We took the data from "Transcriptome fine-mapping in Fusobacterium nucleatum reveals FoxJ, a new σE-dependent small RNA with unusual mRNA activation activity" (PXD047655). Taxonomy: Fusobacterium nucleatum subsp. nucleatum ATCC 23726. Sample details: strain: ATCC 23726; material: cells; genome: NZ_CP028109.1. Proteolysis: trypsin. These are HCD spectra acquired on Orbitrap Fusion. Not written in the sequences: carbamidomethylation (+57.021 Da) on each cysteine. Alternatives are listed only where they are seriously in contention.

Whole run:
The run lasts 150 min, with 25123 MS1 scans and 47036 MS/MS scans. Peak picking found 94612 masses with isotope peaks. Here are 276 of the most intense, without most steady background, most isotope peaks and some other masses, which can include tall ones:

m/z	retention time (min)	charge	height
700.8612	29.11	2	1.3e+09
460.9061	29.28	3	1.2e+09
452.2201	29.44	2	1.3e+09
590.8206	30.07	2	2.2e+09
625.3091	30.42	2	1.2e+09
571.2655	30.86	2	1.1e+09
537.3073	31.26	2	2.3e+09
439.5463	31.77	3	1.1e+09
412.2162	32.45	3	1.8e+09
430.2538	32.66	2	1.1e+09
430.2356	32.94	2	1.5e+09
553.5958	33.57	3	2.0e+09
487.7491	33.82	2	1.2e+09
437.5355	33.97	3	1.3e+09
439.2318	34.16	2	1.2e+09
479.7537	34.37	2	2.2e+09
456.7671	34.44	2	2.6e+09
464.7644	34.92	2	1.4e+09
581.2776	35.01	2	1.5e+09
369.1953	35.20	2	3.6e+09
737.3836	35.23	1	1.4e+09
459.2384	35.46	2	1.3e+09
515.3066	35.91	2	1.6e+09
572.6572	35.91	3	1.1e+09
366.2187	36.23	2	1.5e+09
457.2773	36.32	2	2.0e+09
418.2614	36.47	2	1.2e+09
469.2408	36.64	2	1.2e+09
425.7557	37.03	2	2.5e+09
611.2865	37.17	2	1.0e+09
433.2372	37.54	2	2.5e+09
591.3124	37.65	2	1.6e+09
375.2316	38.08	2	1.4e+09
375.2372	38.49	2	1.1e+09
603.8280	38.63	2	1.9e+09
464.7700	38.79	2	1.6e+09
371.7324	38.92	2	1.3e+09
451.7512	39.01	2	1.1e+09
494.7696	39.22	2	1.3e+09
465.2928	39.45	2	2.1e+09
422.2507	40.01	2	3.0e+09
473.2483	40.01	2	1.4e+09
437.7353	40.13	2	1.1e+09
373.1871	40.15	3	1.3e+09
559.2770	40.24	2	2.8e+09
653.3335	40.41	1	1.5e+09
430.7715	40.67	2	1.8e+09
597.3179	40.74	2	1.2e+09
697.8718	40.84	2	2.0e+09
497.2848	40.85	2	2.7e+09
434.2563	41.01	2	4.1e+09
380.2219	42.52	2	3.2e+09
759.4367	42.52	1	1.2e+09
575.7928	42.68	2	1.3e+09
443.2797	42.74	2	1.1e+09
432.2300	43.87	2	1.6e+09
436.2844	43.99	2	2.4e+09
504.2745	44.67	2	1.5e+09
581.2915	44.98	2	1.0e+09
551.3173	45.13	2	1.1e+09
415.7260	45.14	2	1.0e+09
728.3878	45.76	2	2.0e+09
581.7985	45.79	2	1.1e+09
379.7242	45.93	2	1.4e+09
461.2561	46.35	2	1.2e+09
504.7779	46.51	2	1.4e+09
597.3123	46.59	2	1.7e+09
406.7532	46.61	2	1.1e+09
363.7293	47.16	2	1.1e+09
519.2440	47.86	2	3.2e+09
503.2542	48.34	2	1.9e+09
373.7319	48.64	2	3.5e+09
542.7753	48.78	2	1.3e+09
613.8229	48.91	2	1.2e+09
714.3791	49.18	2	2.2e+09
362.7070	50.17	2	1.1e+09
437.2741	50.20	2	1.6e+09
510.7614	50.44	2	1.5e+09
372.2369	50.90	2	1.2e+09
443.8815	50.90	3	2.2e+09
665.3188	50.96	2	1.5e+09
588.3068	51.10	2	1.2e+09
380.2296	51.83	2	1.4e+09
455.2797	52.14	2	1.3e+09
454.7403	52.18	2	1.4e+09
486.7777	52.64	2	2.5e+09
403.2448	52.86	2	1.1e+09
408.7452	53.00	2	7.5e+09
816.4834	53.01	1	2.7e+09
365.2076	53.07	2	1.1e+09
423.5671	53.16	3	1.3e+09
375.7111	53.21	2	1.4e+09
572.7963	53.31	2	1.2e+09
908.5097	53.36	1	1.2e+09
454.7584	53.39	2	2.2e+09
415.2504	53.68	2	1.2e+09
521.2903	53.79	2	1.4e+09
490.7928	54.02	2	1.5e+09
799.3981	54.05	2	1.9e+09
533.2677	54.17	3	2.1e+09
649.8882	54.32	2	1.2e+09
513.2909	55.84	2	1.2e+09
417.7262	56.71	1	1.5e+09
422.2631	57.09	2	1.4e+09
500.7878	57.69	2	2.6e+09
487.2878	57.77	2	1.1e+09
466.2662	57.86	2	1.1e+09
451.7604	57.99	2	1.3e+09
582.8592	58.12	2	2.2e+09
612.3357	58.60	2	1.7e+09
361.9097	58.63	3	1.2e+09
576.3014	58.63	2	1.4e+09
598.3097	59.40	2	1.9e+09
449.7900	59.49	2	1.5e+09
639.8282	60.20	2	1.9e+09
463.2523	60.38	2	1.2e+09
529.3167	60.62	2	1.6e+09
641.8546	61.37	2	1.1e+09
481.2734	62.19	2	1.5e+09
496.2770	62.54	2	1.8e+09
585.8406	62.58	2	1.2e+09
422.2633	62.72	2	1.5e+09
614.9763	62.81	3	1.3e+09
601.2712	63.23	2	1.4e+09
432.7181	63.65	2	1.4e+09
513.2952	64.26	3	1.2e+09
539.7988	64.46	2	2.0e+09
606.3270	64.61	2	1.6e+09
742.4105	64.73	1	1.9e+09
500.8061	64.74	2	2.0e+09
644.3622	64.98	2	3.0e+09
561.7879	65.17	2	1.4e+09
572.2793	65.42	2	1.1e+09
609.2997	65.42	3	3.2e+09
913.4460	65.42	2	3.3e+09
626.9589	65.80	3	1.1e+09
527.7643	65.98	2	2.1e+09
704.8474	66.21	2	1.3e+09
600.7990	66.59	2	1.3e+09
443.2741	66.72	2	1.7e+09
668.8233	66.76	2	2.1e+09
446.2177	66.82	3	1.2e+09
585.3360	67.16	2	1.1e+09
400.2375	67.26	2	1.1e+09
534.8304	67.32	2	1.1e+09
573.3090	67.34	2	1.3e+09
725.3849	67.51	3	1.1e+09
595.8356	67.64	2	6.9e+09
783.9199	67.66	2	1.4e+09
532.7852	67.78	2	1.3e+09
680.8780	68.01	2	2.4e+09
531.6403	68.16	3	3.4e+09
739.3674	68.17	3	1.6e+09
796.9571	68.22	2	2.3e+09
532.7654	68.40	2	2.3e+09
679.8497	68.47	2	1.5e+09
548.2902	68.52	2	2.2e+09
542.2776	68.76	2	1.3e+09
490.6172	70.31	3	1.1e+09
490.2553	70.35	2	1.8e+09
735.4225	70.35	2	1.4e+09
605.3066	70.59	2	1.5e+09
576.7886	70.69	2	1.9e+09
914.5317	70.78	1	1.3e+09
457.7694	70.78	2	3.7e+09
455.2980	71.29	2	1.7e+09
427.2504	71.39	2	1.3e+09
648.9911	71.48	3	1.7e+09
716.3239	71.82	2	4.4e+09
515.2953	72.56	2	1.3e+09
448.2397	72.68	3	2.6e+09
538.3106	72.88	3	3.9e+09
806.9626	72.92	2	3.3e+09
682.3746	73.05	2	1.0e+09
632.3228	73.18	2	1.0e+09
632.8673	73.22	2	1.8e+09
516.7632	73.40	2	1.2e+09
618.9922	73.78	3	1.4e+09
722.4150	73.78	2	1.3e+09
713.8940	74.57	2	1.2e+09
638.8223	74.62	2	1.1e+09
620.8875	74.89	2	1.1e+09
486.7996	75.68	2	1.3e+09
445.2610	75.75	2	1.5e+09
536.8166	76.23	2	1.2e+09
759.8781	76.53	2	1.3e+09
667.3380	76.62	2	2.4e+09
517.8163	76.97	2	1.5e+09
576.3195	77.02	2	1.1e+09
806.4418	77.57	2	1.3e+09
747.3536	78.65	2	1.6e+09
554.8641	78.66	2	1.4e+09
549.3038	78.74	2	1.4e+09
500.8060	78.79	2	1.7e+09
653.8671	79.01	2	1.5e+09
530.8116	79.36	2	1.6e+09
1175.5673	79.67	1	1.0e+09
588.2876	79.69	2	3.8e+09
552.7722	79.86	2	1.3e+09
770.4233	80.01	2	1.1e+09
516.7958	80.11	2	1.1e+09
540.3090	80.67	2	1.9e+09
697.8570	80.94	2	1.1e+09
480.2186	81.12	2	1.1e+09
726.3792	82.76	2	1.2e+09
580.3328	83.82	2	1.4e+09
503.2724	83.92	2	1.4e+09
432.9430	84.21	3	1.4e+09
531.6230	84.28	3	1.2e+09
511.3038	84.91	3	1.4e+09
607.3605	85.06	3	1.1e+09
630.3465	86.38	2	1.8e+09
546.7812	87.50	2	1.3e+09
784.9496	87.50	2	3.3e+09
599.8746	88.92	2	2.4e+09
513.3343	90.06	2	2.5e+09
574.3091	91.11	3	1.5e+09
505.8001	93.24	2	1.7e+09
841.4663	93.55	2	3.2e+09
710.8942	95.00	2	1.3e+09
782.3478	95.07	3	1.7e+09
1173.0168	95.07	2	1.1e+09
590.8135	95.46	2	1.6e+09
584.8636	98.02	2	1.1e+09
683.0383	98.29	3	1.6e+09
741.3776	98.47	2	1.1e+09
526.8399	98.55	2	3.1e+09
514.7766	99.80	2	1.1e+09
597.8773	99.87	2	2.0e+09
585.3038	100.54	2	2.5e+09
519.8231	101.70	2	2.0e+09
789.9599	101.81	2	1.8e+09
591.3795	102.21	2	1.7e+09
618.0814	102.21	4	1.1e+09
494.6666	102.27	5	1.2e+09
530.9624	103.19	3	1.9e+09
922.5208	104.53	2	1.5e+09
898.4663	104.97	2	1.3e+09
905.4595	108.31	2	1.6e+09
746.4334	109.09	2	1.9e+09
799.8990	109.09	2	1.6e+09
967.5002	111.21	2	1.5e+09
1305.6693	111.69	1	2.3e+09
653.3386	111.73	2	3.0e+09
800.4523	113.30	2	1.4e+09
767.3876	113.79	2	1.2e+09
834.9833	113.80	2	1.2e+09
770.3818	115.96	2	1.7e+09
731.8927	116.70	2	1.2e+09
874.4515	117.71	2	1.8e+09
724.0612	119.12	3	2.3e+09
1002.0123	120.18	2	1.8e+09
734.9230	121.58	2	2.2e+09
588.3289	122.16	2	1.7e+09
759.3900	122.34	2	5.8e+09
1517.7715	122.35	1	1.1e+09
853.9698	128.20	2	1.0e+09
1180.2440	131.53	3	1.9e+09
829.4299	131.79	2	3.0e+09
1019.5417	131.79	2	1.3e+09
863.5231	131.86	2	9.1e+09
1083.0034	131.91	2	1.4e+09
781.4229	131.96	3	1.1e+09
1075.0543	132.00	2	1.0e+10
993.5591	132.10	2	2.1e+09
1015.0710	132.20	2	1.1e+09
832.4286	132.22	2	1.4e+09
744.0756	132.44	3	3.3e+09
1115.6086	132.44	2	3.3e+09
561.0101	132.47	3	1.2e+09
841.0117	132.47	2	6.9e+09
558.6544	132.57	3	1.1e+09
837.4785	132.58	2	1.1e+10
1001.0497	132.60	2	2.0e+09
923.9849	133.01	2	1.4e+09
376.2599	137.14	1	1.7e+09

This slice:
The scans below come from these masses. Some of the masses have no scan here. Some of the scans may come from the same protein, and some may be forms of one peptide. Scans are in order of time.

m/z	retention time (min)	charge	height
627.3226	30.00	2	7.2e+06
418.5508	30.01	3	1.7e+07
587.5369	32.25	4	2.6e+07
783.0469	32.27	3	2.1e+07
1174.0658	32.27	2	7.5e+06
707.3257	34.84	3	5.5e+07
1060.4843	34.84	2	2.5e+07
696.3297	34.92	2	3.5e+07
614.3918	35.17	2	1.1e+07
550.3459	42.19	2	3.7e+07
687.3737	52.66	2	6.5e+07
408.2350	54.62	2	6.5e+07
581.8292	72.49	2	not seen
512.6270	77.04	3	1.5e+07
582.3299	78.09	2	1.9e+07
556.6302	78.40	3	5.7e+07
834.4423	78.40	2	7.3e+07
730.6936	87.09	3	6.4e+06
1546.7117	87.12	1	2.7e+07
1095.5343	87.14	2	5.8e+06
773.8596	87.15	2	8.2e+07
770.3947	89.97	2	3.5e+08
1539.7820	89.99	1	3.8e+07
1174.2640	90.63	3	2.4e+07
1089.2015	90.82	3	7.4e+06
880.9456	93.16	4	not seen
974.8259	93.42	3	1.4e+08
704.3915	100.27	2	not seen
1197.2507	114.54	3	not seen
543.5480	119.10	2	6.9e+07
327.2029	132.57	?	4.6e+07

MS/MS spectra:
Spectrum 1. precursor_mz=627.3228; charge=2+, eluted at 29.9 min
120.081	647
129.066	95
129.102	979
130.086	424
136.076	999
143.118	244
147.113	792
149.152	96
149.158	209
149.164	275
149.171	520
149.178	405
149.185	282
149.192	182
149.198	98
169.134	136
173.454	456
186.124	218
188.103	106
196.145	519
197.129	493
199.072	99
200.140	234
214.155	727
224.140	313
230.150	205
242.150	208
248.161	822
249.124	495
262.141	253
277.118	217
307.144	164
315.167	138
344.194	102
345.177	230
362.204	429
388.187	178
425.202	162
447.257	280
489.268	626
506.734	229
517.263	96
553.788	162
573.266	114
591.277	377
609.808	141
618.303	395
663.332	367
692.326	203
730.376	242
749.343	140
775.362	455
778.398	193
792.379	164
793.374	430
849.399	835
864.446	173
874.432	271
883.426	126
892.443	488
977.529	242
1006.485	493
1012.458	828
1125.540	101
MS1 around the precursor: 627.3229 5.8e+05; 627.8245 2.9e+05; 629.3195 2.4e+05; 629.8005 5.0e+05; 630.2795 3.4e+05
Matched peaks: y1 +K 147.113; y2 +T 248.161; y3 +N 362.204; y7 778.398; y9 +GK(+14.02) 977.529; y9(2+) 489.268; y10(2+) +E 553.788; b2 +FE 277.118; b5 +GK(+14.02)D 591.277; b6 +T 692.326; b7 +T 793.374; b8 +V 892.443; b9 +N 1006.485; y1-H2O 129.102; y1-NH3 130.086; y2-H2O 230.150; y3-H2O 344.194; y3-NH3 345.177; b5-H2O 573.266; b7-H2O 775.362; b7-H2O(2+) 388.187; b8-H2O 874.432; a2 249.124; a8 864.446; internal GK(+14.02) 200.140; internal GK(+14.02)D 315.167; immonium F 120.081
Proposed peptides:
1. FEGK(+14.02)DTTVNTK (prob. 0.85)
From: Autotransporter domain-containing protein (C7Y58_04335, A0ABM6TPN3)

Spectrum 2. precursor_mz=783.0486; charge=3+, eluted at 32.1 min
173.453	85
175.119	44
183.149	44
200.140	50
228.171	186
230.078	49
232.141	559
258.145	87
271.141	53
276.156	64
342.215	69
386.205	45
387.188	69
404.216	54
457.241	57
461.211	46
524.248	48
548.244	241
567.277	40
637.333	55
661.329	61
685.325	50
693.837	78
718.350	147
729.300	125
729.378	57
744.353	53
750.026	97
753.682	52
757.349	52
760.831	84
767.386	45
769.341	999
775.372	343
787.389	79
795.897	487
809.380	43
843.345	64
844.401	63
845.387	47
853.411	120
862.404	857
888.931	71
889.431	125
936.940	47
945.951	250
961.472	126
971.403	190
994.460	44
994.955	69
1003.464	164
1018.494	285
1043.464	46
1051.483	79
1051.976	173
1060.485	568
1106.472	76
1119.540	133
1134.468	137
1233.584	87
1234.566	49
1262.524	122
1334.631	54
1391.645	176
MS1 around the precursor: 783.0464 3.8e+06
Matched peaks: y1 +R 175.119; y2 +G 232.141; y4 +ND 461.211; y5 +S 548.244; y6 +I 661.329; y7 +G 718.350; y8 +G 775.372; y9 +S 862.404; y10 +V 961.472; y11 +G 1018.494; y12 +T 1119.540; y13 +N 1233.584; y14 +T 1334.631; y15 +G 1391.645; y16(2+) +K(+14.02) 767.386; y17(2+) +G 795.897; y18(2+) +D 853.411; y19(2+) +A 888.931; y20(2+) +N 945.951; y21(2+) +D 1003.464; y22(2+) +N 1060.485; y23(3+) +K 750.026; b2 +VK 228.171; b3 +N 342.215; b4 +D 457.241; b7 +NAD 757.349; b14(2+) 693.837; y17-NH3(2+) 787.389; y20-H2O(2+) 936.940; y21-H2O(2+) 994.460; y21-NH3(2+) 994.955; y22-H2O(2+) 1051.483; y22-NH3(2+) 1051.976; b14-NH3(2+) 685.325; internal GK(+14.02) 200.140; internal ND 230.078; internal TGV 258.145; internal ADGK(+14.02) 386.205; y19(2+)+i 889.431
Proposed peptides:
1. VKNDNADGK(+14.02)GTNTGVSGGISNDGR (prob. 0.90)
From: Autotransporter domain-containing protein (C7Y58_04335, A0ABM6TPN3)

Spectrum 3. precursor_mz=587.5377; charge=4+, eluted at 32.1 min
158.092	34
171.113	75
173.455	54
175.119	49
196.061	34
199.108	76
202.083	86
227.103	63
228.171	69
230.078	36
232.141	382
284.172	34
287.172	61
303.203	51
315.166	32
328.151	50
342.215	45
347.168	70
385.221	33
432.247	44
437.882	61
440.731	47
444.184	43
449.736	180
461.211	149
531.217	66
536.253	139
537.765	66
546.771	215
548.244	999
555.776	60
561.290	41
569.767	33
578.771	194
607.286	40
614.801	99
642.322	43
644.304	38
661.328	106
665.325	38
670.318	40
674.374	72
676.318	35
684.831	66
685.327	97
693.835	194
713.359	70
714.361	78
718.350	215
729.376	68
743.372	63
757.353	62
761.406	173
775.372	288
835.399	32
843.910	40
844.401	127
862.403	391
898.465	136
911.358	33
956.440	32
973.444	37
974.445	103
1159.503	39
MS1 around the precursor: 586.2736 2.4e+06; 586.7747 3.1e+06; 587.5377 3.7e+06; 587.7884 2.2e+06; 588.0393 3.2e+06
Same neutral mass as scan 2, at another charge and at about the same time. Recurring here: that scan's y1, y2, y4, y5, y6, y7, y8 and y9.
Matched peaks: y1 +R 175.119; y2 +G 232.141; y3 +D 347.168; y4 +N 461.211; y5 +S 548.244; y6 +I 661.328; y7 +G 718.350; y8 +G 775.372; y9 +S 862.403; b2 +VK 228.171; b3 +N 342.215; b6 +DNA 642.322; b7 +D 757.353; b12(2+) 614.801; b13(2+) +T 665.325; b14(2+) +G 693.835; b15(2+) +V 743.372; b18(2+) +SGG 843.910; y1-NH3 158.092; y4-NH3 444.184; y5-NH3 531.217; y6-NH3 644.304; y9-H2O 844.401; b14-H2O(2+) 684.831; b14-NH3(2+) 685.327; b18-NH3(2+) 835.399; internal GI 171.113; internal SN 202.083; internal ND 230.078; internal DGK(+14.02) 315.166
Proposed peptides:
1. VKNDNADGK(+14.02)GTNTGVSGGISNDGR (prob. 0.80)
From: Autotransporter domain-containing protein (C7Y58_04335, A0ABM6TPN3), if the peptide is right

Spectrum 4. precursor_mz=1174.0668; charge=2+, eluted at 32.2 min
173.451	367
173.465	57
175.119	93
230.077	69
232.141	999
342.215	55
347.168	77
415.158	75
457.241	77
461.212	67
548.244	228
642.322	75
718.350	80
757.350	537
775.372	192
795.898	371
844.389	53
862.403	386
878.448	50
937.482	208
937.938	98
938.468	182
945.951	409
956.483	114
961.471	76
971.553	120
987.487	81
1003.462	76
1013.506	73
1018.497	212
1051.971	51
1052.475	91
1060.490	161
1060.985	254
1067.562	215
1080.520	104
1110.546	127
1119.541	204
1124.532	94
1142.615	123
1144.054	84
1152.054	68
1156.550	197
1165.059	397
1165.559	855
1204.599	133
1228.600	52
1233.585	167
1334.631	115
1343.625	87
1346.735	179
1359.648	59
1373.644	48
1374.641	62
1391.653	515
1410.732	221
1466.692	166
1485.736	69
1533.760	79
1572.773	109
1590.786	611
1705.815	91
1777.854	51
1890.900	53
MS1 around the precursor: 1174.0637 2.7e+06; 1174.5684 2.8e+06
The same neutral mass as scan 2, in a different charge state and at about the same time. The peaks in common include scan 2's y12, y13, y14, y15, y17(2+), y20(2+), y21(2+) and y22(2+).
Matched peaks: y1 +R 175.119; y2 +G 232.141; y3 +D 347.168; y4 +N 461.212; y5 +S 548.244; y7 +GI 718.350; y8 +G 775.372; y9 +S 862.403; y10 +V 961.471; y11 +G 1018.497; y12 +T 1119.541; y13 +N 1233.585; y14 +T 1334.631; y15 +G 1391.653; y16 +K(+14.02) 1533.760; y17 +G 1590.786; y17(2+) 795.898; y18 +D 1705.815; y20 +NA 1890.900; y20(2+) 945.951; y21(2+) +D 1003.462; y22(2+) +N 1060.490; y23(2+) +K 1124.532; b3 +VKN 342.215; b4 +D 457.241; b6 +NA 642.322; b7 +D 757.350; b9 +GK(+14.02) 956.483; b10 +G 1013.506; b12 +TN 1228.600; b15 +TGV 1485.736; b16 +S 1572.773; y9-H2O 844.389; y15-H2O 1373.644; y22-NH3(2+) 1051.971; b9-H2O 938.468; parent-H2O(2+) 1165.059; parent-NH3(2+) 1165.559; internal ND 230.077; internal NDNA 415.158; y22-NH3(2+)+i 1052.475; y22(2+)+i 1060.985; y15-H2O+i 1374.641
Proposed peptides:
1. VKNDNADGK(+14.02)GTNTGVSGGISNDGR (prob. 0.90)
From: Autotransporter domain-containing protein (C7Y58_04335, A0ABM6TPN3)

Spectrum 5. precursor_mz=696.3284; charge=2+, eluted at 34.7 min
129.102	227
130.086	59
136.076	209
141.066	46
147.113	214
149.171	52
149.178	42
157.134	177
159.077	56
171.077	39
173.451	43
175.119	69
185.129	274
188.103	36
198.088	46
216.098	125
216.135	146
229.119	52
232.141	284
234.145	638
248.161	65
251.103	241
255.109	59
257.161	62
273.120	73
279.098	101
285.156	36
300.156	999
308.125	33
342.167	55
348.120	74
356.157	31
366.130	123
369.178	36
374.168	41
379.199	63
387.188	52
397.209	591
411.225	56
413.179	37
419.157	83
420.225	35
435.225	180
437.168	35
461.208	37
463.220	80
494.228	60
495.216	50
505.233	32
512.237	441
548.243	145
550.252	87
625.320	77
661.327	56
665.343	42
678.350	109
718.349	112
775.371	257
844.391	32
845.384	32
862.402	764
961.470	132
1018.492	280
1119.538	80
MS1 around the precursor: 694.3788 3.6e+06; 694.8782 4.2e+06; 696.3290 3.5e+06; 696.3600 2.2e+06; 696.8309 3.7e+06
Relative to scan 4, this peptide measures about 955.48 Da lighter. The peaks in common include scan 4's y4, y5, y7, y8, y9, y10, y11 and y12. Moved by the same mass: that scan's b12 to 273.120 (b3 here).
Matched peaks: y1 +R 175.119; y2 +G 232.141; y4 +ND 461.208; y5 +S 548.243; y6 +I 661.327; y7 +G 718.349; y8 +G 775.371; y9 +S 862.402; y10 +V 961.470; y11 +G 1018.492; y12 +T 1119.538; b2 +GT 159.077; b3 +N 273.120; b4 +T 374.168; y9-H2O 844.391; b2-H2O 141.066; b3-H2O 255.109; b4-H2O 356.157; b5-H2O 413.179
Proposed peptides:
1. GTNTGVSGGISNDGR (prob. 0.99)
From: Autotransporter domain-containing protein (C7Y58_04335, A0ABM6TPN3)

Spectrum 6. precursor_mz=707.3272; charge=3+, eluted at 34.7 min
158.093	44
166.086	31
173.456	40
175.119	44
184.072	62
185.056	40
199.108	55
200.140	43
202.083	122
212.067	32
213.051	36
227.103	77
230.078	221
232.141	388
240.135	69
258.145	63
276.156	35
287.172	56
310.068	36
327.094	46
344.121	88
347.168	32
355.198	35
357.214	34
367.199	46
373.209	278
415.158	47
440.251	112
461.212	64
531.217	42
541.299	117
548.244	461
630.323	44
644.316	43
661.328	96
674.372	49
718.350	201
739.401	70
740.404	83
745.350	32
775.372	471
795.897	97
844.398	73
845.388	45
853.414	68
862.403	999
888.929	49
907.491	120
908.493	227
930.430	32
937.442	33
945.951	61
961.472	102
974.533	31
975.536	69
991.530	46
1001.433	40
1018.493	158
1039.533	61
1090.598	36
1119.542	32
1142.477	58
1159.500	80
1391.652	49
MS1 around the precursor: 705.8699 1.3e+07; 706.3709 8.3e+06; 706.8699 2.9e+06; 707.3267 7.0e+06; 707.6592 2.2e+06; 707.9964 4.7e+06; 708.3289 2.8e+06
Compared with scan 4, this peptide measures about 227.16 Da lighter. The peaks in common include that scan's y8, y9, y10, y11, y12, y15, y17(2+) and y20(2+). Moved by the same mass: scan 4's b4 to 230.078 (b2 here), b6 to 415.158 (b4 here), b12 to 1001.433 (b10 here).
Matched peaks: y1 +R 175.119; y2 +G 232.141; y3 +D 347.168; y4 +N 461.212; y5 +S 548.244; y6 +I 661.328; y7 +G 718.350; y8 +G 775.372; y9 +S 862.403; y10 +V 961.472; y11 +G 1018.493; y12 +T 1119.542; y15 +GTN 1391.652; y17(2+) +GK(+14.02) 795.897; y18(2+) +D 853.414; y19(2+) +A 888.929; y20(2+) +N 945.951; b2 +ND 230.078; b3 +N 344.121; b4 +A 415.158; b10 1001.433; b12 +TG 1159.500; y1-NH3 158.093; y5-NH3 531.217; y9-H2O 844.398; y20-NH3(2+) 937.442; b2-H2O 212.067; b2-NH3 213.051; b3-NH3 327.094; b12-NH3 1142.477; a2 202.083; internal GK(+14.02) 200.140; internal TGV-H2O 240.135; internal TGV 258.145
Proposed peptides:
1. NDNADGK(+14.02)GTNTGVSGGISNDGR (prob. 0.85)
From: Autotransporter domain-containing protein (C7Y58_04335, A0ABM6TPN3)

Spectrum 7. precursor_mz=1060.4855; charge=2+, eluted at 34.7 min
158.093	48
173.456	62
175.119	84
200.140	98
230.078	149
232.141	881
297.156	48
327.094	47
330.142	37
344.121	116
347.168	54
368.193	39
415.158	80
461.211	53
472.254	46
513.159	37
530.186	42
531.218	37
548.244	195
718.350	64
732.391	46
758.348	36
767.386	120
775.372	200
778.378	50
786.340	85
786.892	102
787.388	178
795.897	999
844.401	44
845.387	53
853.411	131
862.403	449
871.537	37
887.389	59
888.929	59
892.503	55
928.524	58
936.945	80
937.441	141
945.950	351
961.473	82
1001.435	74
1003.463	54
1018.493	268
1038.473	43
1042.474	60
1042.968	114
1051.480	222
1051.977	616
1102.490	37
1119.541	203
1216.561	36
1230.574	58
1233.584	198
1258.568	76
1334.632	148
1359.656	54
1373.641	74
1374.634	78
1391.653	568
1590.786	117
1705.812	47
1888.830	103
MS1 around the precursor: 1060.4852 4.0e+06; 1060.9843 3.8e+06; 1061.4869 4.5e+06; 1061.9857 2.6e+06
The same neutral mass as scan 6, in a different charge state and at about the same time. Recurring here: scan 6's y10, y11, y12, y15, y17(2+), y18(2+), y19(2+) and y20(2+).
Matched peaks: y1 +R 175.119; y2 +G 232.141; y3 +D 347.168; y4 +N 461.211; y5 +S 548.244; y7 +GI 718.350; y8 +G 775.372; y9 +S 862.403; y10 +V 961.473; y11 +G 1018.493; y12 +T 1119.541; y13 +N 1233.584; y14 +T 1334.632; y15 +G 1391.653; y16(2+) +K(+14.02) 767.386; y17 +G 1590.786; y17(2+) 795.897; y18 +D 1705.812; y18(2+) 853.411; y19(2+) +A 888.929; y20(2+) +N 945.950; y21(2+) +D 1003.463; b2 +ND 230.078; b3 +N 344.121; b4 +A 415.158; b5 +D 530.186; b8 +GK(+14.02)G 786.340; b9 +T 887.389; b10 +N 1001.435; b13 +TGV 1258.568; b20 1888.830; y1-NH3 158.093; y3-NH3 330.142; y5-NH3 531.218; y8-NH3 758.348; y13-NH3 1216.561; y15-H2O 1373.641; y15-NH3 1374.634; y17-H2O(2+) 786.892; y17-NH3(2+) 787.388; y20-H2O(2+) 936.945; y20-NH3(2+) 937.441; b3-NH3 327.094; b5-NH3 513.159; a13 1230.574; parent-H2O(2+) 1051.480; parent-NH3(2+) 1051.977; internal GK(+14.02) 200.140
Proposed peptides:
1. NDNADGK(+14.02)GTNTGVSGGISNDGR (prob. 0.90)
From: Autotransporter domain-containing protein (C7Y58_04335, A0ABM6TPN3)

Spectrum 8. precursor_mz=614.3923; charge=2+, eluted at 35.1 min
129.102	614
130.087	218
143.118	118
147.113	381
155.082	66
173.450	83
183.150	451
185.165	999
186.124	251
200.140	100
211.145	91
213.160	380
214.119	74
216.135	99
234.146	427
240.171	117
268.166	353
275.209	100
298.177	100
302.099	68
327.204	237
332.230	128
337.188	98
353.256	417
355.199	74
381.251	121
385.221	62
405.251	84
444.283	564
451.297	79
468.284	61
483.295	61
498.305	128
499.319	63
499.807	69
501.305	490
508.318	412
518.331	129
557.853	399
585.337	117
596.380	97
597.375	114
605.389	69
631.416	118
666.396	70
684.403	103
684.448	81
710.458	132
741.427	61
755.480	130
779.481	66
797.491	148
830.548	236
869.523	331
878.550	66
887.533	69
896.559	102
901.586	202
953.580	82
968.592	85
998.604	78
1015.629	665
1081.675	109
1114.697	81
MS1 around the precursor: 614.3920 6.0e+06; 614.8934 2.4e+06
Matched peaks: y1 +K 147.113; y2 +K 275.209; y3 +G 332.230; y5 +SV 518.331; y6 +I 631.416; y8 +GK(+14.02) 830.548; y9 +A 901.586; y9(2+) 451.297; y10 +N 1015.629; y10(2+) 508.318; y11 +V 1114.697; y11(2+) 557.853; b2 +IV 213.160; b3 +N 327.204; b6 +AGK(+14.02) 597.375; b7 +I 710.458; b8 +S 797.491; b9 +V 896.559; b10 +G 953.580; b11 +K 1081.675; y1-H2O 129.102; y1-NH3 130.087; y5-NH3 501.305; y10-NH3 998.604; y10-NH3(2+) 499.807; b8-H2O 779.481; b9-H2O 878.550; a2 185.165; parent-H2O(2+) 605.389; internal GK 186.124; internal GK(+14.02) 200.140; internal VN 214.119; internal NAGK(+14.02) 385.221
Proposed peptides:
1. IVNAGK(+14.02)ISVGKK (prob. 0.90)
From: Autotransporter domain-containing protein (C7Y58_04335, A0ABM6TPN3)

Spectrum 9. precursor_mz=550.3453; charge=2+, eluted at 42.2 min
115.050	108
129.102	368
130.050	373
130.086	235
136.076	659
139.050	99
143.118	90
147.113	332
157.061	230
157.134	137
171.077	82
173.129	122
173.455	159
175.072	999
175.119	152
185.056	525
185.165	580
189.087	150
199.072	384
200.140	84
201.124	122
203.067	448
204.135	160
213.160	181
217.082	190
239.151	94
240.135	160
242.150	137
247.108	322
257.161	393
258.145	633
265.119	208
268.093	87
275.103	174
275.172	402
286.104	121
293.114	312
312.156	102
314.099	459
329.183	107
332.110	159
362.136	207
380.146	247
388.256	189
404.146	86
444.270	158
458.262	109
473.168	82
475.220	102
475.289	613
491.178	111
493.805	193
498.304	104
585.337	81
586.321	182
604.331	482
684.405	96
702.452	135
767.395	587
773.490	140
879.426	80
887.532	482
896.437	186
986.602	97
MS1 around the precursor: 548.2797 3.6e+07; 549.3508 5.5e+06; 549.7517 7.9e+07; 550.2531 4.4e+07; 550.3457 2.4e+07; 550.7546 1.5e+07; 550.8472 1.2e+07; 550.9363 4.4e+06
Relative to scan 8, this peptide measures about 128.09 Da lighter. Recurring here: scan 8's b2 and y1. Shifted by that mass, divided by the ion's charge: scan 8's y3 to 204.135 (y2 here), y8 to 702.452 (y7 here), y9 to 773.490 (y8 here), y10 to 887.532 (y9 here), y10(2+) to 444.270 (y9(2+) here).
Matched peaks: y1 +K 147.113; y2 +G 204.135; y7 702.452; y8 +A 773.490; y9 +N 887.532; y9(2+) 444.270; y10 +V 986.602; y10(2+) 493.805; b2 +IV 213.160; y1-H2O 129.102; y1-NH3 130.086; a2 185.165
Proposed peptides:
1. IVNAGK(+14.02)ISVGK (prob. 0.80)
From: Autotransporter domain-containing protein (C7Y58_04335, A0ABM6TPN3), if the peptide is right

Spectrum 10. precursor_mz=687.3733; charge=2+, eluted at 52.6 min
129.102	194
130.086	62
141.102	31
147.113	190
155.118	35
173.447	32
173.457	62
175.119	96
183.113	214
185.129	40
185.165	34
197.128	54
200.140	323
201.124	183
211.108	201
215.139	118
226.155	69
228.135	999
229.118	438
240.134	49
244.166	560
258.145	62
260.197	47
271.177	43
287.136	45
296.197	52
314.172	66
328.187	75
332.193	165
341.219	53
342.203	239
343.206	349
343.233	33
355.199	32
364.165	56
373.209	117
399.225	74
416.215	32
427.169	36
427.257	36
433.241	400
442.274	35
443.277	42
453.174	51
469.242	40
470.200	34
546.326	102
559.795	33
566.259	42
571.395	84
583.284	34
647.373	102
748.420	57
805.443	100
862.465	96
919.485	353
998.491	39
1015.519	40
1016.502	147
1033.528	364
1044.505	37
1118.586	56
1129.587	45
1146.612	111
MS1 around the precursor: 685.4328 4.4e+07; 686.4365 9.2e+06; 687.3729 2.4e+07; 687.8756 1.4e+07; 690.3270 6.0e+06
Matched peaks: y1 +K 147.113; y3 +GQ 332.193; y4 +T 433.241; y5 +I 546.326; y6 +T 647.373; y7 +T 748.420; y8 +G 805.443; y9 +G 862.465; y10 +G 919.485; y11 +N 1033.528; y12 +I 1146.612; b2 +IN 228.135; b3 +I 341.219; y1-H2O 129.102; y1-NH3 130.086; y2-NH3 258.145; y4-NH3 416.215; y11-H2O 1015.519; y11-NH3 1016.502; y12-NH3 1129.587; b2-NH3 211.108; a2 200.140; internal TI-H2O 197.128; internal TI 215.139; internal TGQ 287.136; internal GTTI 373.209
Proposed peptides:
1. ININGGGTTITGQK (prob. 0.99)
From: Autotransporter domain-containing protein (C7Y58_04335, A0ABM6TPN3)

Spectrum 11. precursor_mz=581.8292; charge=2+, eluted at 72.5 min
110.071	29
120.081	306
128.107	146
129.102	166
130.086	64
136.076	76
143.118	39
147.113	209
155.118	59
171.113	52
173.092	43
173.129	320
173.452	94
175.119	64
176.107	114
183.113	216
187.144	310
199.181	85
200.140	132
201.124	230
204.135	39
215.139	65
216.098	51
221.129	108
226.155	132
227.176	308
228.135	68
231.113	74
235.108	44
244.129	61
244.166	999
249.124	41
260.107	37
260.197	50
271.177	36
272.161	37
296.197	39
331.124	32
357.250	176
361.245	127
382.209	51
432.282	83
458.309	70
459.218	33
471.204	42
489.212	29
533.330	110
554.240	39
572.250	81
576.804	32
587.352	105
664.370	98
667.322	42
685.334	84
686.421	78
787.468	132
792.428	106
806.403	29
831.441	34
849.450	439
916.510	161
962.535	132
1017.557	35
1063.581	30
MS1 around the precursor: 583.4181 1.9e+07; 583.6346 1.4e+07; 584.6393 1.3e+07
Matched peaks: y1 +K 147.113; y2 +I 260.197; y3 +T 361.245; y4 +A 432.282; y5 +T 533.330; y6 +M 664.370; y8 +GA 792.428; y9 +G 849.450; y10 +L 962.535; y11 +T 1063.581; b2 +VT 201.124; y1-H2O 129.102; y1-NH3 130.086; y9-H2O 831.441; b2-H2O 183.113; b3-H2O 296.197; a2 173.129; internal LGG 228.135; internal GAM 260.107; internal TLG 272.161
Proposed peptides:
1. VTLGGAMTATIK (prob. 0.99)
From: Autotransporter domain-containing protein (C7Y58_04335, A0ABM6TPN3)

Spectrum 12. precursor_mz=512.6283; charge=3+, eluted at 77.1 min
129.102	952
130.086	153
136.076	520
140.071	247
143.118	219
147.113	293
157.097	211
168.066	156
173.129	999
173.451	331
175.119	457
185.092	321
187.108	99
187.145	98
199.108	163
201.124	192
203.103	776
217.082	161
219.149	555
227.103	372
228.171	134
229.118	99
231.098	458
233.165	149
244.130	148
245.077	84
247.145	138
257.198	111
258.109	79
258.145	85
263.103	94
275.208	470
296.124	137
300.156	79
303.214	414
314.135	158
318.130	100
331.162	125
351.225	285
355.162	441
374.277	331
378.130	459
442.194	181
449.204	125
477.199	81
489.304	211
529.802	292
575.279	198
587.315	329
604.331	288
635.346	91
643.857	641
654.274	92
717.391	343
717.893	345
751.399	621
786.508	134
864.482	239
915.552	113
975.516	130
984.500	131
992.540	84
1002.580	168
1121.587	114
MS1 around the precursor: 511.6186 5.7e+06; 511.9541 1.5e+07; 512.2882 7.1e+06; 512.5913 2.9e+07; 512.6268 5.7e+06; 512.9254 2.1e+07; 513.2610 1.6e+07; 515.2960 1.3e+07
Matched peaks: y1 +K 147.113; y2 +K 275.208; y3 +V 374.277; y7 786.508; y8 +E 915.552; y9 +S 1002.580; b2 +SI 201.124; b3 +G 258.145; y1-H2O 129.102; y1-NH3 130.086; y2-H2O 257.198; a2 173.129; internal GEL 300.156; immonium Y 136.076
Proposed peptides:
1. SIGLYSEGELIVKK (prob. 0.99)
From: Autotransporter domain-containing protein (C7Y58_04335, A0ABM6TPN3)
Probable co-eluting peptide: TESPEQIFDDVKK (3+), giving b2 231.098; b3 318.130; y4 489.304; y5 604.331; y6 751.399; y7 864.482; y8 992.540; y9 1121.587

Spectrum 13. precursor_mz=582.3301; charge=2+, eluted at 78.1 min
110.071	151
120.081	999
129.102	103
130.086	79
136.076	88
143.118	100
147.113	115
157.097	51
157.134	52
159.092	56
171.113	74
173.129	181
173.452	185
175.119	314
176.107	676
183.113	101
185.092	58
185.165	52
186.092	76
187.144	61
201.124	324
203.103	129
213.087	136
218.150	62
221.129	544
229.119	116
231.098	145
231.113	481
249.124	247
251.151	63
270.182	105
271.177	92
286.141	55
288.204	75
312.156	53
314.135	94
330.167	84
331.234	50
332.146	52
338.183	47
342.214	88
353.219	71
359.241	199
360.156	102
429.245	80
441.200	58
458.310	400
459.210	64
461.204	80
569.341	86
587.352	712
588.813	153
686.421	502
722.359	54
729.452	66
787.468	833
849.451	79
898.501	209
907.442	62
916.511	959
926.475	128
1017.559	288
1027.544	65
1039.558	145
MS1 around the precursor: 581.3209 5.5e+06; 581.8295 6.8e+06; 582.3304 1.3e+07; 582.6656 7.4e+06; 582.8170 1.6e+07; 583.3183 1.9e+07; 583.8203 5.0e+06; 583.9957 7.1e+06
Matched peaks: y1 +R 175.119; y2 +L 288.204; y3 +A 359.241; y4 +V 458.310; y5 +E 587.352; y6 +V 686.421; y7 +T 787.468; y8 +E 916.511; y2-NH3 271.177; y3-NH3 342.214; y5-H2O 569.341; y8-H2O 898.501; internal VA-CO 143.118; internal VA 171.113; internal TV-CO 173.129; internal TV-H2O 183.113; internal TV 201.124; internal ET-CO 203.103; internal ET-H2O 213.087; internal VE 229.119; internal ET 231.098; internal VET-H2O 312.156; internal VET 330.167; internal ETVE 459.210; immonium F 120.081
Proposed peptides:
1. FVETVEVALR picked at isotope +1 (prob. 0.90)

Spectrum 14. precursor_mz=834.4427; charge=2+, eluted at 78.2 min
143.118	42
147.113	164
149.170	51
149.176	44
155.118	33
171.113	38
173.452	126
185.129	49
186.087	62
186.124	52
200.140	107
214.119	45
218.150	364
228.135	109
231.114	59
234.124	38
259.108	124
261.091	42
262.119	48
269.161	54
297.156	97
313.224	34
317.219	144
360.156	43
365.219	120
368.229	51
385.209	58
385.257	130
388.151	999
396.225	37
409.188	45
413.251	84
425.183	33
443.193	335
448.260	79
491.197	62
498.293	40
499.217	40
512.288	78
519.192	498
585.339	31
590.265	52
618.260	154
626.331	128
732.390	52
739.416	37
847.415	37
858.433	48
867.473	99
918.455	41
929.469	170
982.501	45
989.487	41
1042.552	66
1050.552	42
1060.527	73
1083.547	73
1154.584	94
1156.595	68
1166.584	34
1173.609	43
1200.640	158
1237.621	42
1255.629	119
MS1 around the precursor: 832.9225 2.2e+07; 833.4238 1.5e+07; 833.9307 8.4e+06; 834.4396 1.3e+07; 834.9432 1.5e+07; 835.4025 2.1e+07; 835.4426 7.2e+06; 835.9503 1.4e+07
Matched peaks: y1 +K 147.113; y2 +A 218.150; y3 +F 365.219; y4 +F 512.288; y5 +N 626.331; y6 +I 739.416; y8 +GA 867.473; y9 +D 982.501; y10 +T 1083.547; y11 +A 1154.584; y12 +T 1255.629; b2 +KA 200.140; b4 +NV 413.251; b6 +TA 585.339; b9 +TDG 858.433; b10 +A 929.469; b11 +I 1042.552; b12 +N 1156.595; y12-H2O 1237.621; b3-NH3 297.156; b4-NH3 396.225; a4 385.257; internal NFF 409.188
Proposed peptides:
1. KANVTATDGAINFFAK (prob. 0.99)
From: Autotransporter domain-containing protein (C7Y58_04335, A0ABM6TPN3)

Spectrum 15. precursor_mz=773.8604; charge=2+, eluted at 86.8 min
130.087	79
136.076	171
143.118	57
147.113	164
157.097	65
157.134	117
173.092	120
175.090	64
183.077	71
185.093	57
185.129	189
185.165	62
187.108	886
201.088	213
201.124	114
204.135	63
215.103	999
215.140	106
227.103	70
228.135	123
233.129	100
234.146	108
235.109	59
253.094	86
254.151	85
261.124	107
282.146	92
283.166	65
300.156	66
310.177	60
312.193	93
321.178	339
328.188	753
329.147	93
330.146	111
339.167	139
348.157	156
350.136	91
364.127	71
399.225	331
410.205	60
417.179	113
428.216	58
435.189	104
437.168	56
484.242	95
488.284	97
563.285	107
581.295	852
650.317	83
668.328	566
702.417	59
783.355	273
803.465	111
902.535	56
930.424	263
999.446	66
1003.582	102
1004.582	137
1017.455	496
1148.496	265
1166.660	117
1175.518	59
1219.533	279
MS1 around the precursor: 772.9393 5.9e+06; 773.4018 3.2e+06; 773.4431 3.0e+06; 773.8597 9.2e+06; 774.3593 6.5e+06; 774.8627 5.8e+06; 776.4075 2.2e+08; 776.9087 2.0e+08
Matched peaks: y1 +K 147.113; y2 +S 234.146; y3 +S 321.178; y4 +Y 484.242; y5 +P 581.295; y6 +S 668.328; y7 +D 783.355; y8 +F 930.424; y9 +S 1017.455; y10 +M 1148.496; y11 +A 1219.533; b2 +DV 215.103; b3 +I 328.188; b4 +A 399.225; y1-NH3 130.087; y5-H2O 563.285; y6-H2O 650.317; y9-H2O 999.446; b3-H2O 310.177; a2 187.108; internal SP-CO 157.097; internal IA-CO 157.134; internal SP 185.093; internal IA 185.129; internal PY-CO 233.129; internal SF 235.109; internal PY 261.124; internal SPY-H2O 330.146; internal SPY 348.157; internal SFD 350.136; internal SPYS 435.189; internal SFDS 437.168; immonium Y 136.076
Proposed peptides:
1. DVIAMSFDSPYSSK (prob. 0.99)
From: Autotransporter domain-containing protein (C7Y58_04335, A0ABM6TPN3)

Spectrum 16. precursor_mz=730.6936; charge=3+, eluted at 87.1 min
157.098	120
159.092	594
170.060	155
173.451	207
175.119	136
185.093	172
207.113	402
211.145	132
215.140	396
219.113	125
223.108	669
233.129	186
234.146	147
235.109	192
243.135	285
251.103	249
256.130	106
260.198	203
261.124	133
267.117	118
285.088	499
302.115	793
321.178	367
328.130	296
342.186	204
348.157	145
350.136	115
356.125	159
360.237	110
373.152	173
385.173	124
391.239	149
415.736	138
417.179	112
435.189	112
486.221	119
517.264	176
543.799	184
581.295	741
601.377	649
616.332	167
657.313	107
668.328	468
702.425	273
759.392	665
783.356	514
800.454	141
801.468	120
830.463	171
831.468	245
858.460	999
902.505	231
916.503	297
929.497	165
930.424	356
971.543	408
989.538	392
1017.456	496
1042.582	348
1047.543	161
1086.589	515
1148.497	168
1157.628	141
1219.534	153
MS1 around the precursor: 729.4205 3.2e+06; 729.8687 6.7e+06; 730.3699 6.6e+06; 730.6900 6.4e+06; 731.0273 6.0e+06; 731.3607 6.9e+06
Against scan 15, this peptide measures about 643.35 Da heavier. Recurring here: scan 15's y3, y5, y6, y7, y8, y9, y10 and y11. Moved by the same mass: that scan's b2 to 858.460 (b8 here), b3 to 971.543 (b9 here), b4 to 1042.582 (b10 here).
Matched peaks: y2 +SK 234.146; y3 +S 321.178; y5 +PY 581.295; y6 +S 668.328; y7 +D 783.356; y8 +F 930.424; y9 +S 1017.456; y10 +M 1148.497; y11 +A 1219.534; b2 +IE 243.135; b7 759.392; b8 +V 858.460; b9 +I 971.543; b10 +A 1042.582; a2 215.140; a8 830.463; internal SPY 348.157; internal SFD 350.136; internal SPYS 435.189
Proposed peptides:
1. IESTAK(+14.02)DVIAMSFDSPYSSK (prob. 0.75)
2. IESTAKD(+14.02)VIAMSFDSPYSSK (prob. 0.10)
From: Autotransporter domain-containing protein (C7Y58_04335, A0ABM6TPN3)

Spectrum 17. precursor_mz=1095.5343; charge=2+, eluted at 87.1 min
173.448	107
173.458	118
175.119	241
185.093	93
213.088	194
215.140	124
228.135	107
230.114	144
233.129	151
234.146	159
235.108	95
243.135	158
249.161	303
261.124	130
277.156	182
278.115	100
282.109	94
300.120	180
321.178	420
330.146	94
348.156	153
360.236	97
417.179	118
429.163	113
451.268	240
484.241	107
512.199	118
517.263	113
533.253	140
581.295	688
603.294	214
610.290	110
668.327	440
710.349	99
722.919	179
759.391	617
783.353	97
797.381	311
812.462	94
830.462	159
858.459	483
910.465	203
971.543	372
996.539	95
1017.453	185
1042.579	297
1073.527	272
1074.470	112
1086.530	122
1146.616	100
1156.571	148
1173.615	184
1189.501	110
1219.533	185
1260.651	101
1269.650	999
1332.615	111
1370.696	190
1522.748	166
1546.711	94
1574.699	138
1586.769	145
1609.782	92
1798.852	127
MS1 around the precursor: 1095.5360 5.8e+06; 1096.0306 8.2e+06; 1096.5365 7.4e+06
Against scan 15, this peptide measures about 643.35 Da heavier. Recurring here: scan 15's y2, y3, y4, y5, y6, y7, y9 and y11. Moved by the same mass: scan 15's b2 to 858.459 (b8 here), b3 to 971.543 (b9 here), b4 to 1042.579 (b10 here).
Matched peaks: y2 +SK 234.146; y3 +S 321.178; y4 +Y 484.241; y5 +P 581.295; y6 +S 668.327; y7 +D 783.353; y9 +SF 1017.453; y11 +AM 1219.533; y12 +I 1332.615; y14 +DV 1546.711; b2 +IE 243.135; b7 759.391; b8 +V 858.459; b9 +I 971.543; b10 +A 1042.579; b11 +M 1173.615; b12 +S 1260.651; b14 +FD 1522.748; b15 +S 1609.782; a2 215.140; a8 830.462; parent-H2O(2+) 1086.530; internal SP 185.093; internal PY-CO 233.129; internal SF 235.108; internal PY 261.124; internal DSP-H2O 282.109; internal DSP 300.120; internal SPY-H2O 330.146; internal SPY 348.156
Proposed peptides:
1. IESTAK(+14.02)DVIAMSFDSPYSSK (prob. 0.85)
From: Autotransporter domain-containing protein (C7Y58_04335, A0ABM6TPN3)

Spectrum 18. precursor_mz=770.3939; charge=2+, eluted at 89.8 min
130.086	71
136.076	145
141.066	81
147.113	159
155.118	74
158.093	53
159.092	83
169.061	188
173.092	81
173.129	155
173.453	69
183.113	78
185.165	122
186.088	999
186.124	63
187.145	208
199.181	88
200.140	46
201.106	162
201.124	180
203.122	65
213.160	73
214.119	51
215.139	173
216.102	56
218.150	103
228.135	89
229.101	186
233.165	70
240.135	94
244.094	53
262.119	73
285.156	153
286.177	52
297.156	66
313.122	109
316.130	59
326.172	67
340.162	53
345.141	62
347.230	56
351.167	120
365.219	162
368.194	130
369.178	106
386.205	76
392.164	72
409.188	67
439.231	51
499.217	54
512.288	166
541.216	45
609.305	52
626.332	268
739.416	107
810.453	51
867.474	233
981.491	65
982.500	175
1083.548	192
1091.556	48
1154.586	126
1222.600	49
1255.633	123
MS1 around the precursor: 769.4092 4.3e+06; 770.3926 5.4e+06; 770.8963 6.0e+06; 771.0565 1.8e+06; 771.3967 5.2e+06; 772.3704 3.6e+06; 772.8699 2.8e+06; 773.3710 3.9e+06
Relative to scan 14, the neutral mass is about 128.10 Da lighter. The peaks in common include scan 14's y4, y5, y6, y8, y9, y10, y11 and y12. Shifted by that mass: scan 14's b4 to 285.156 (b3 here).
Matched peaks: y1 +K 147.113; y2 +A 218.150; y3 +F 365.219; y4 +F 512.288; y5 +N 626.332; y6 +I 739.416; y7 +A 810.453; y8 +G 867.474; y9 +D 982.500; y10 +T 1083.548; y11 +A 1154.586; y12 +T 1255.633; b2 +AN 186.088; b3 +V 285.156; b4 +T 386.205; y1-NH3 130.086; y2-H2O 200.140; y2-NH3 201.124; y5-NH3 609.305; b2-NH3 169.061; b4-H2O 368.194; b4-NH3 369.178; b5-H2O 439.231; a2 158.093; internal TA 173.092; internal NV-CO 186.124; internal NV 214.119; internal IN 228.135; internal DGA 244.094; internal NF 262.119; internal ATDG 345.141; internal NFF 409.188
Proposed peptides:
1. ANVTATDGAINFFAK (prob. 0.99)
From: Autotransporter domain-containing protein (C7Y58_04335, A0ABM6TPN3)

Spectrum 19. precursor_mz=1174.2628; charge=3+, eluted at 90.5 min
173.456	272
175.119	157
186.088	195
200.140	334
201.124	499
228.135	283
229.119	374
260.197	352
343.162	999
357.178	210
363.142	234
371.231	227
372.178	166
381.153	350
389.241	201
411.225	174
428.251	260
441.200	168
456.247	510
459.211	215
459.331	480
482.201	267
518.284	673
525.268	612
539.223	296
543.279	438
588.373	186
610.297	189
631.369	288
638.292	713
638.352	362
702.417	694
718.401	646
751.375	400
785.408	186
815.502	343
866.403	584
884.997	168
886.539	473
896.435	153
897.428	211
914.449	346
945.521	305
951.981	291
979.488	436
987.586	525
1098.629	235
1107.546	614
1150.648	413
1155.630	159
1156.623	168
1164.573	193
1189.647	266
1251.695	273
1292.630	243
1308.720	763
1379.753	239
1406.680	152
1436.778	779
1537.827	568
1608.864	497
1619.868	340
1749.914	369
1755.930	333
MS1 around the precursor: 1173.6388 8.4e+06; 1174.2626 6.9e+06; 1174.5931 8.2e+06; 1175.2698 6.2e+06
Matched peaks: y2 +IK 260.197; y4 +GK(+14.02) 459.331; y5 +E 588.373; y6 +N 702.417; y7 +I 815.502; y8 +A 886.539; y9 +T 987.586; y10 +Y 1150.648; y11 +T 1251.695; y12 +G 1308.720; y13 +A 1379.753; y14 +G 1436.778; y15 +T 1537.827; y16 +A 1608.864; y17 +F 1755.930; b3 +NEH 381.153; b4 +T 482.201; b5 +G 539.223; b6 +V 638.292; b7 +I 751.375; b8 +D 866.403; b9 +L 979.488; b10 +Q 1107.546; b11 +G 1164.573; b3-H2O 363.142; a6 610.297; internal QG 186.088; internal GK(+14.02) 200.140; internal ID-CO 201.124; internal IN 228.135; internal ID 229.119; internal DLQ 357.178; internal TGVI 371.231
Proposed peptides:
1. NEHTGVIDLQGENSTGIFATGAGTYTAINEGK(+14.02)IK (prob. 0.85)
From: Autotransporter domain-containing protein (C7Y58_04335, A0ABM6TPN3)

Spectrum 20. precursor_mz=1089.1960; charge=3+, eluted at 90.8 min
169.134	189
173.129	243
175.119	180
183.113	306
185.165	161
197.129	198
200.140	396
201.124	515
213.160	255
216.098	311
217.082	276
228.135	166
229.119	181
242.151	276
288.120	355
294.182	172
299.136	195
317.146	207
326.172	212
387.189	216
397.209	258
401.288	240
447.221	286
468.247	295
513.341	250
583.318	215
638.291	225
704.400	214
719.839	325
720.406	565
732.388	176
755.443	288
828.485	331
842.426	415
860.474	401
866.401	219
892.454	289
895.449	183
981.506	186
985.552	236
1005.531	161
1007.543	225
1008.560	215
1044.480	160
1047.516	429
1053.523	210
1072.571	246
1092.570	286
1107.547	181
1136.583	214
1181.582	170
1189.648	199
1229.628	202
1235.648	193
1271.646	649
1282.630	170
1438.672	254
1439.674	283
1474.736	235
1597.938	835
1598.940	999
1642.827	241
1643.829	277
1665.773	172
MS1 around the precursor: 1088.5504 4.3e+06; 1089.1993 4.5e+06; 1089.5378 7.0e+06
Against scan 19, the neutral mass is about 255.20 Da lighter. Shared peaks include that scan's b6, b8 and b10. Shifted by that mass: scan 19's y6 to 447.221 (y4 here), y9 to 732.388 (y7 here), y10 to 895.449 (y8 here), y12 to 1053.523 (y10 here), y14 to 1181.582 (y12 here).
Matched peaks: y4 447.221; y7 +TAI 732.388; y8 +Y 895.449; y10 +GT 1053.523; y12 +GA 1181.582; y13 +T 1282.630; b6 638.291; b8 +ID 866.401; b10 +LQ 1107.547; a2 216.098
Proposed peptides:
1. NEHTGVIDLQGENSTGIFATGAGTYTAINEGK (prob. 0.85)
From: Autotransporter domain-containing protein (C7Y58_04335, A0ABM6TPN3)

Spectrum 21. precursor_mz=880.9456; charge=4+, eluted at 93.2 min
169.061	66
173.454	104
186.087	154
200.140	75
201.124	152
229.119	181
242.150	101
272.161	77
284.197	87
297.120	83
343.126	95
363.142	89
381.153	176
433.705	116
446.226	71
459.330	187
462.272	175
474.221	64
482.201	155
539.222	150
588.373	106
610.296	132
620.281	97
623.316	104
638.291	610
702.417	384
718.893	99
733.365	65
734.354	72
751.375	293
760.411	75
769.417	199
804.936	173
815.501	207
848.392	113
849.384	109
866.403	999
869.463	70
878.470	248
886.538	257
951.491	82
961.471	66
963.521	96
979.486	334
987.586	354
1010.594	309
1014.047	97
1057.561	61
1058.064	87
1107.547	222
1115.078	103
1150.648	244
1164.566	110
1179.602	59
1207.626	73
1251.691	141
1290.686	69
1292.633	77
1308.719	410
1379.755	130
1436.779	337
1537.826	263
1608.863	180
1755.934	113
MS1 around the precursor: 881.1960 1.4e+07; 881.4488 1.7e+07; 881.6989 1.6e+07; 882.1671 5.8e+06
The same neutral mass as scan 19, at another charge, but 3 min later. The peaks in common include that scan's y10, y11, y12, y13, y14, y15, y16 and y17.
Matched peaks: y4 459.330; y5 +E 588.373; y6 +N 702.417; y7 +I 815.501; y8 +A 886.538; y9 +T 987.586; y10 +Y 1150.648; y11 +T 1251.691; y12 +G 1308.719; y13 +A 1379.755; y14 +G 1436.779; y14(2+) 718.893; y15 +T 1537.826; y15(2+) 769.417; y16 +A 1608.863; y16(2+) 804.936; y17 +F 1755.934; y17(2+) 878.470; y19(2+) +GI 963.521; y20(2+) +T 1014.047; y21(2+) +S 1057.561; y24(2+) +GEN 1207.626; b3 +NEH 381.153; b4 +T 482.201; b5 +G 539.222; b6 +V 638.291; b7 +I 751.375; b8 +D 866.403; b8(2+) 433.705; b9 +L 979.486; b10 +Q 1107.547; b11 +G 1164.566; y15-H2O(2+) 760.411; y17-H2O(2+) 869.463; b3-H2O 363.142; b6-H2O 620.281; b7-H2O 733.365; b7-NH3 734.354; b8-H2O 848.392; b8-NH3 849.384; b9-H2O 961.471; a6 610.296; a9 951.491; internal QG 186.087; internal GK(+14.02) 200.140; internal ID-CO 201.124; internal ID 229.119; internal LQ 242.150; internal TGI 272.161; y21(2+)+i 1058.064
Proposed peptides:
1. NEHTGVIDLQGENSTGIFATGAGTYTAINEGK(+14.02)IK (prob. 0.80)
2. NEHTGVIDLQGENSTGIFATGAGTYTAINEGKIK(+14.02) (prob. 0.05)
From: Autotransporter domain-containing protein (C7Y58_04335, A0ABM6TPN3)

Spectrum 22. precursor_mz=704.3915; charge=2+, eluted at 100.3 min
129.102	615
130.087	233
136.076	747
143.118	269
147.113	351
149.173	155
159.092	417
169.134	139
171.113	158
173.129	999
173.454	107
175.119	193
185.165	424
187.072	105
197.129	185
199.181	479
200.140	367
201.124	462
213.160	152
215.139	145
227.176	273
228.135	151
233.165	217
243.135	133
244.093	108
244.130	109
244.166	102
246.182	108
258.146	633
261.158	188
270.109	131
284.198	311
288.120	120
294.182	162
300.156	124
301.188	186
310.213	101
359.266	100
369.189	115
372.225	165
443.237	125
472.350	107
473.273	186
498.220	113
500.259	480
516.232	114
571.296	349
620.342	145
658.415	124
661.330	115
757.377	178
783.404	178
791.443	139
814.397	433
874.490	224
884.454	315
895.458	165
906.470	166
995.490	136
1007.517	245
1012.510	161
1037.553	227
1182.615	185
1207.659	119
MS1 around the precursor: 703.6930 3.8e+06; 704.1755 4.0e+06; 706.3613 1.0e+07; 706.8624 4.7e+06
Against scan 12, this peptide measures about 128.09 Da lighter. Recurring here: that scan's b2, b3 and y1. Moved by the same mass: that scan's y3 to 246.182 (y2 here), y7 to 658.415 (y6 here), y9 to 874.490 (y8 here).
Matched peaks: y1 +K 147.113; y2 +V 246.182; y3 +I 359.266; y4 +L 472.350; y6 +GE 658.415; y8 +SE 874.490; y9 +Y 1037.553; y11 +GL 1207.659; b2 +SI 201.124; b3 +G 258.146; y1-H2O 129.102; y1-NH3 130.087; a2 173.129; internal GEL 300.156; immonium Y 136.076
Proposed peptides:
1. SIGLYSEGELIVK (prob. 0.99)
From: Autotransporter domain-containing protein (C7Y58_04335, A0ABM6TPN3)
Probable co-eluting peptide: LLGLQTYFTAGPK (2+), giving b2 227.176; y2 244.166; b3 284.198; y3 301.188; y4 372.225; y5 473.273; y6 620.342; y7 783.404; y8 884.454; y9 1012.510; y11 1182.615

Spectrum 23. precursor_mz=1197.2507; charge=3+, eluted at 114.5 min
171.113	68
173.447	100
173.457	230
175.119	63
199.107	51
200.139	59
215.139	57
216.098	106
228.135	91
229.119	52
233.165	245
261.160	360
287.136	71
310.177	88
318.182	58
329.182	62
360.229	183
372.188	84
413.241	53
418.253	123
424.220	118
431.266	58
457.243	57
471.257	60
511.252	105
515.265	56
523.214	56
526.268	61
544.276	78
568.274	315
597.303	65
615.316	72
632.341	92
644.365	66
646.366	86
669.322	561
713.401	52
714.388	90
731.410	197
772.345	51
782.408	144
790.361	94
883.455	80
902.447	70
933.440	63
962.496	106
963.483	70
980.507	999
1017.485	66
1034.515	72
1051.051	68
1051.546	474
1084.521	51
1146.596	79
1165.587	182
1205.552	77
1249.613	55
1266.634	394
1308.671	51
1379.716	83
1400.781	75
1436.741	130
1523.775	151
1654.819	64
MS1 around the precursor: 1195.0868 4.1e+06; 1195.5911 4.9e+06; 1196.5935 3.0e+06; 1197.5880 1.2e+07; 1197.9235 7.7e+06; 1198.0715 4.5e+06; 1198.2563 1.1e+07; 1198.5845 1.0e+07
Matched peaks: y2 +YK 310.177; y3 +N 424.220; y4 +S 511.252; y5 +G 568.274; y6 +T 669.322; y7 +I 782.408; y8 +T 883.455; y9 +P 980.507; y10 +A 1051.546; y11 +N 1165.587; y12 +T 1266.634; y13 +I 1379.716; y14 +G 1436.741; y15 +S 1523.775; y16 +M 1654.819; b2 +LF 261.160; b3 +V 360.229; b4 +A 431.266; b6 +SN 632.341; b7 +V 731.410; b11 1146.596; y9-H2O 962.496; y9-NH3 963.483; y10-NH3 1034.515; y12-NH3 1249.613; b6-NH3 615.316; b7-H2O 713.401; b7-NH3 714.388; b9-NH3 902.447; a2 233.165; internal VA 171.113; internal PT 199.107; internal NL-CO 200.139; internal IT 215.139; internal TN 216.098; internal NL 228.135; internal ATN 287.136; internal FVA 318.182; internal TNL 329.182; internal VASN 372.188; internal PTIT 413.241
Proposed peptides:
1. LFVASNVGMNLSDTSATNLMSGITNAPTITGSNYK (prob. 0.99)
From: Autotransporter domain-containing protein (C7Y58_04335, A0ABM6TPN3)

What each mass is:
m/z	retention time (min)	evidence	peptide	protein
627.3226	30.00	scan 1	FEGK(+14.02)DTTVNTK	Autotransporter domain-containing protein (A0ABM6TPN3)
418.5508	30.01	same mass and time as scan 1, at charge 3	FEGK(+14.02)DTTVNTK	Autotransporter domain-containing protein (A0ABM6TPN3)
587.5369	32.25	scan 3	VKNDNADGK(+14.02)GTNTGVSGGISNDGR (uncertain)	Autotransporter domain-containing protein (A0ABM6TPN3), if the peptide is right
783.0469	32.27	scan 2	VKNDNADGK(+14.02)GTNTGVSGGISNDGR	Autotransporter domain-containing protein (A0ABM6TPN3)
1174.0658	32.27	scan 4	VKNDNADGK(+14.02)GTNTGVSGGISNDGR	Autotransporter domain-containing protein (A0ABM6TPN3)
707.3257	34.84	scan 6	NDNADGK(+14.02)GTNTGVSGGISNDGR	Autotransporter domain-containing protein (A0ABM6TPN3)
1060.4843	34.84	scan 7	NDNADGK(+14.02)GTNTGVSGGISNDGR	Autotransporter domain-containing protein (A0ABM6TPN3)
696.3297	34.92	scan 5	GTNTGVSGGISNDGR	Autotransporter domain-containing protein (A0ABM6TPN3)
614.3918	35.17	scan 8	IVNAGK(+14.02)ISVGKK	Autotransporter domain-containing protein (A0ABM6TPN3)
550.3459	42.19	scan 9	IVNAGK(+14.02)ISVGK (uncertain)	Autotransporter domain-containing protein (A0ABM6TPN3), if the peptide is right
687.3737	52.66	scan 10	ININGGGTTITGQK	Autotransporter domain-containing protein (A0ABM6TPN3)
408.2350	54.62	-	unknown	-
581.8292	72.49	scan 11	VTLGGAMTATIK	Autotransporter domain-containing protein (A0ABM6TPN3)
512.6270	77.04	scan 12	SIGLYSEGELIVKK	Autotransporter domain-containing protein (A0ABM6TPN3)
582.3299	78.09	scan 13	FVETVEVALR picked at isotope +1	-
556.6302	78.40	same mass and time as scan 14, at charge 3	KANVTATDGAINFFAK	Autotransporter domain-containing protein (A0ABM6TPN3)
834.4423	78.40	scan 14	KANVTATDGAINFFAK	Autotransporter domain-containing protein (A0ABM6TPN3)
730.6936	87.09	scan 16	IESTAK(+14.02)DVIAMSFDSPYSSK (site uncertain)	Autotransporter domain-containing protein (A0ABM6TPN3)
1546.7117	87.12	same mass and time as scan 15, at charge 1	DVIAMSFDSPYSSK	Autotransporter domain-containing protein (A0ABM6TPN3)
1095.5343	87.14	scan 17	IESTAK(+14.02)DVIAMSFDSPYSSK	Autotransporter domain-containing protein (A0ABM6TPN3)
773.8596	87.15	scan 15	DVIAMSFDSPYSSK	Autotransporter domain-containing protein (A0ABM6TPN3)
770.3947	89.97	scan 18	ANVTATDGAINFFAK	Autotransporter domain-containing protein (A0ABM6TPN3)
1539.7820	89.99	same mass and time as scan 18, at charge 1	ANVTATDGAINFFAK	Autotransporter domain-containing protein (A0ABM6TPN3)
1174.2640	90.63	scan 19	NEHTGVIDLQGENSTGIFATGAGTYTAINEGK(+14.02)IK	Autotransporter domain-containing protein (A0ABM6TPN3)
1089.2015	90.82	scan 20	NEHTGVIDLQGENSTGIFATGAGTYTAINEGK	Autotransporter domain-containing protein (A0ABM6TPN3)
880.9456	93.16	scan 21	NEHTGVIDLQGENSTGIFATGAGTYTAINEGK(+14.02)IK (site uncertain)	Autotransporter domain-containing protein (A0ABM6TPN3)
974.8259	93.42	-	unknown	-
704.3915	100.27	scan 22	SIGLYSEGELIVK	Autotransporter domain-containing protein (A0ABM6TPN3)
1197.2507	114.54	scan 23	LFVASNVGMNLSDTSATNLMSGITNAPTITGSNYK	Autotransporter domain-containing protein (A0ABM6TPN3)
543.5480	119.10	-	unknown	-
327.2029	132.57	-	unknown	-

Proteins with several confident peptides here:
- Scans 1, 2, 4, 5, 6, 7, 8, 10, 11, 12, 14, 15, 16, 17, 18, 19, 20, 21, 22 and 23: 16 peptides of Autotransporter domain-containing protein (C7Y58_04335, A0ABM6TPN3). These scans cover residues 818-828, 834-862, 866-879, 891-902, 958-992, 1087-1098, 1141-1184 and 1188-1221 of its 2105 residues. Scans 3 and 9 may belong here too.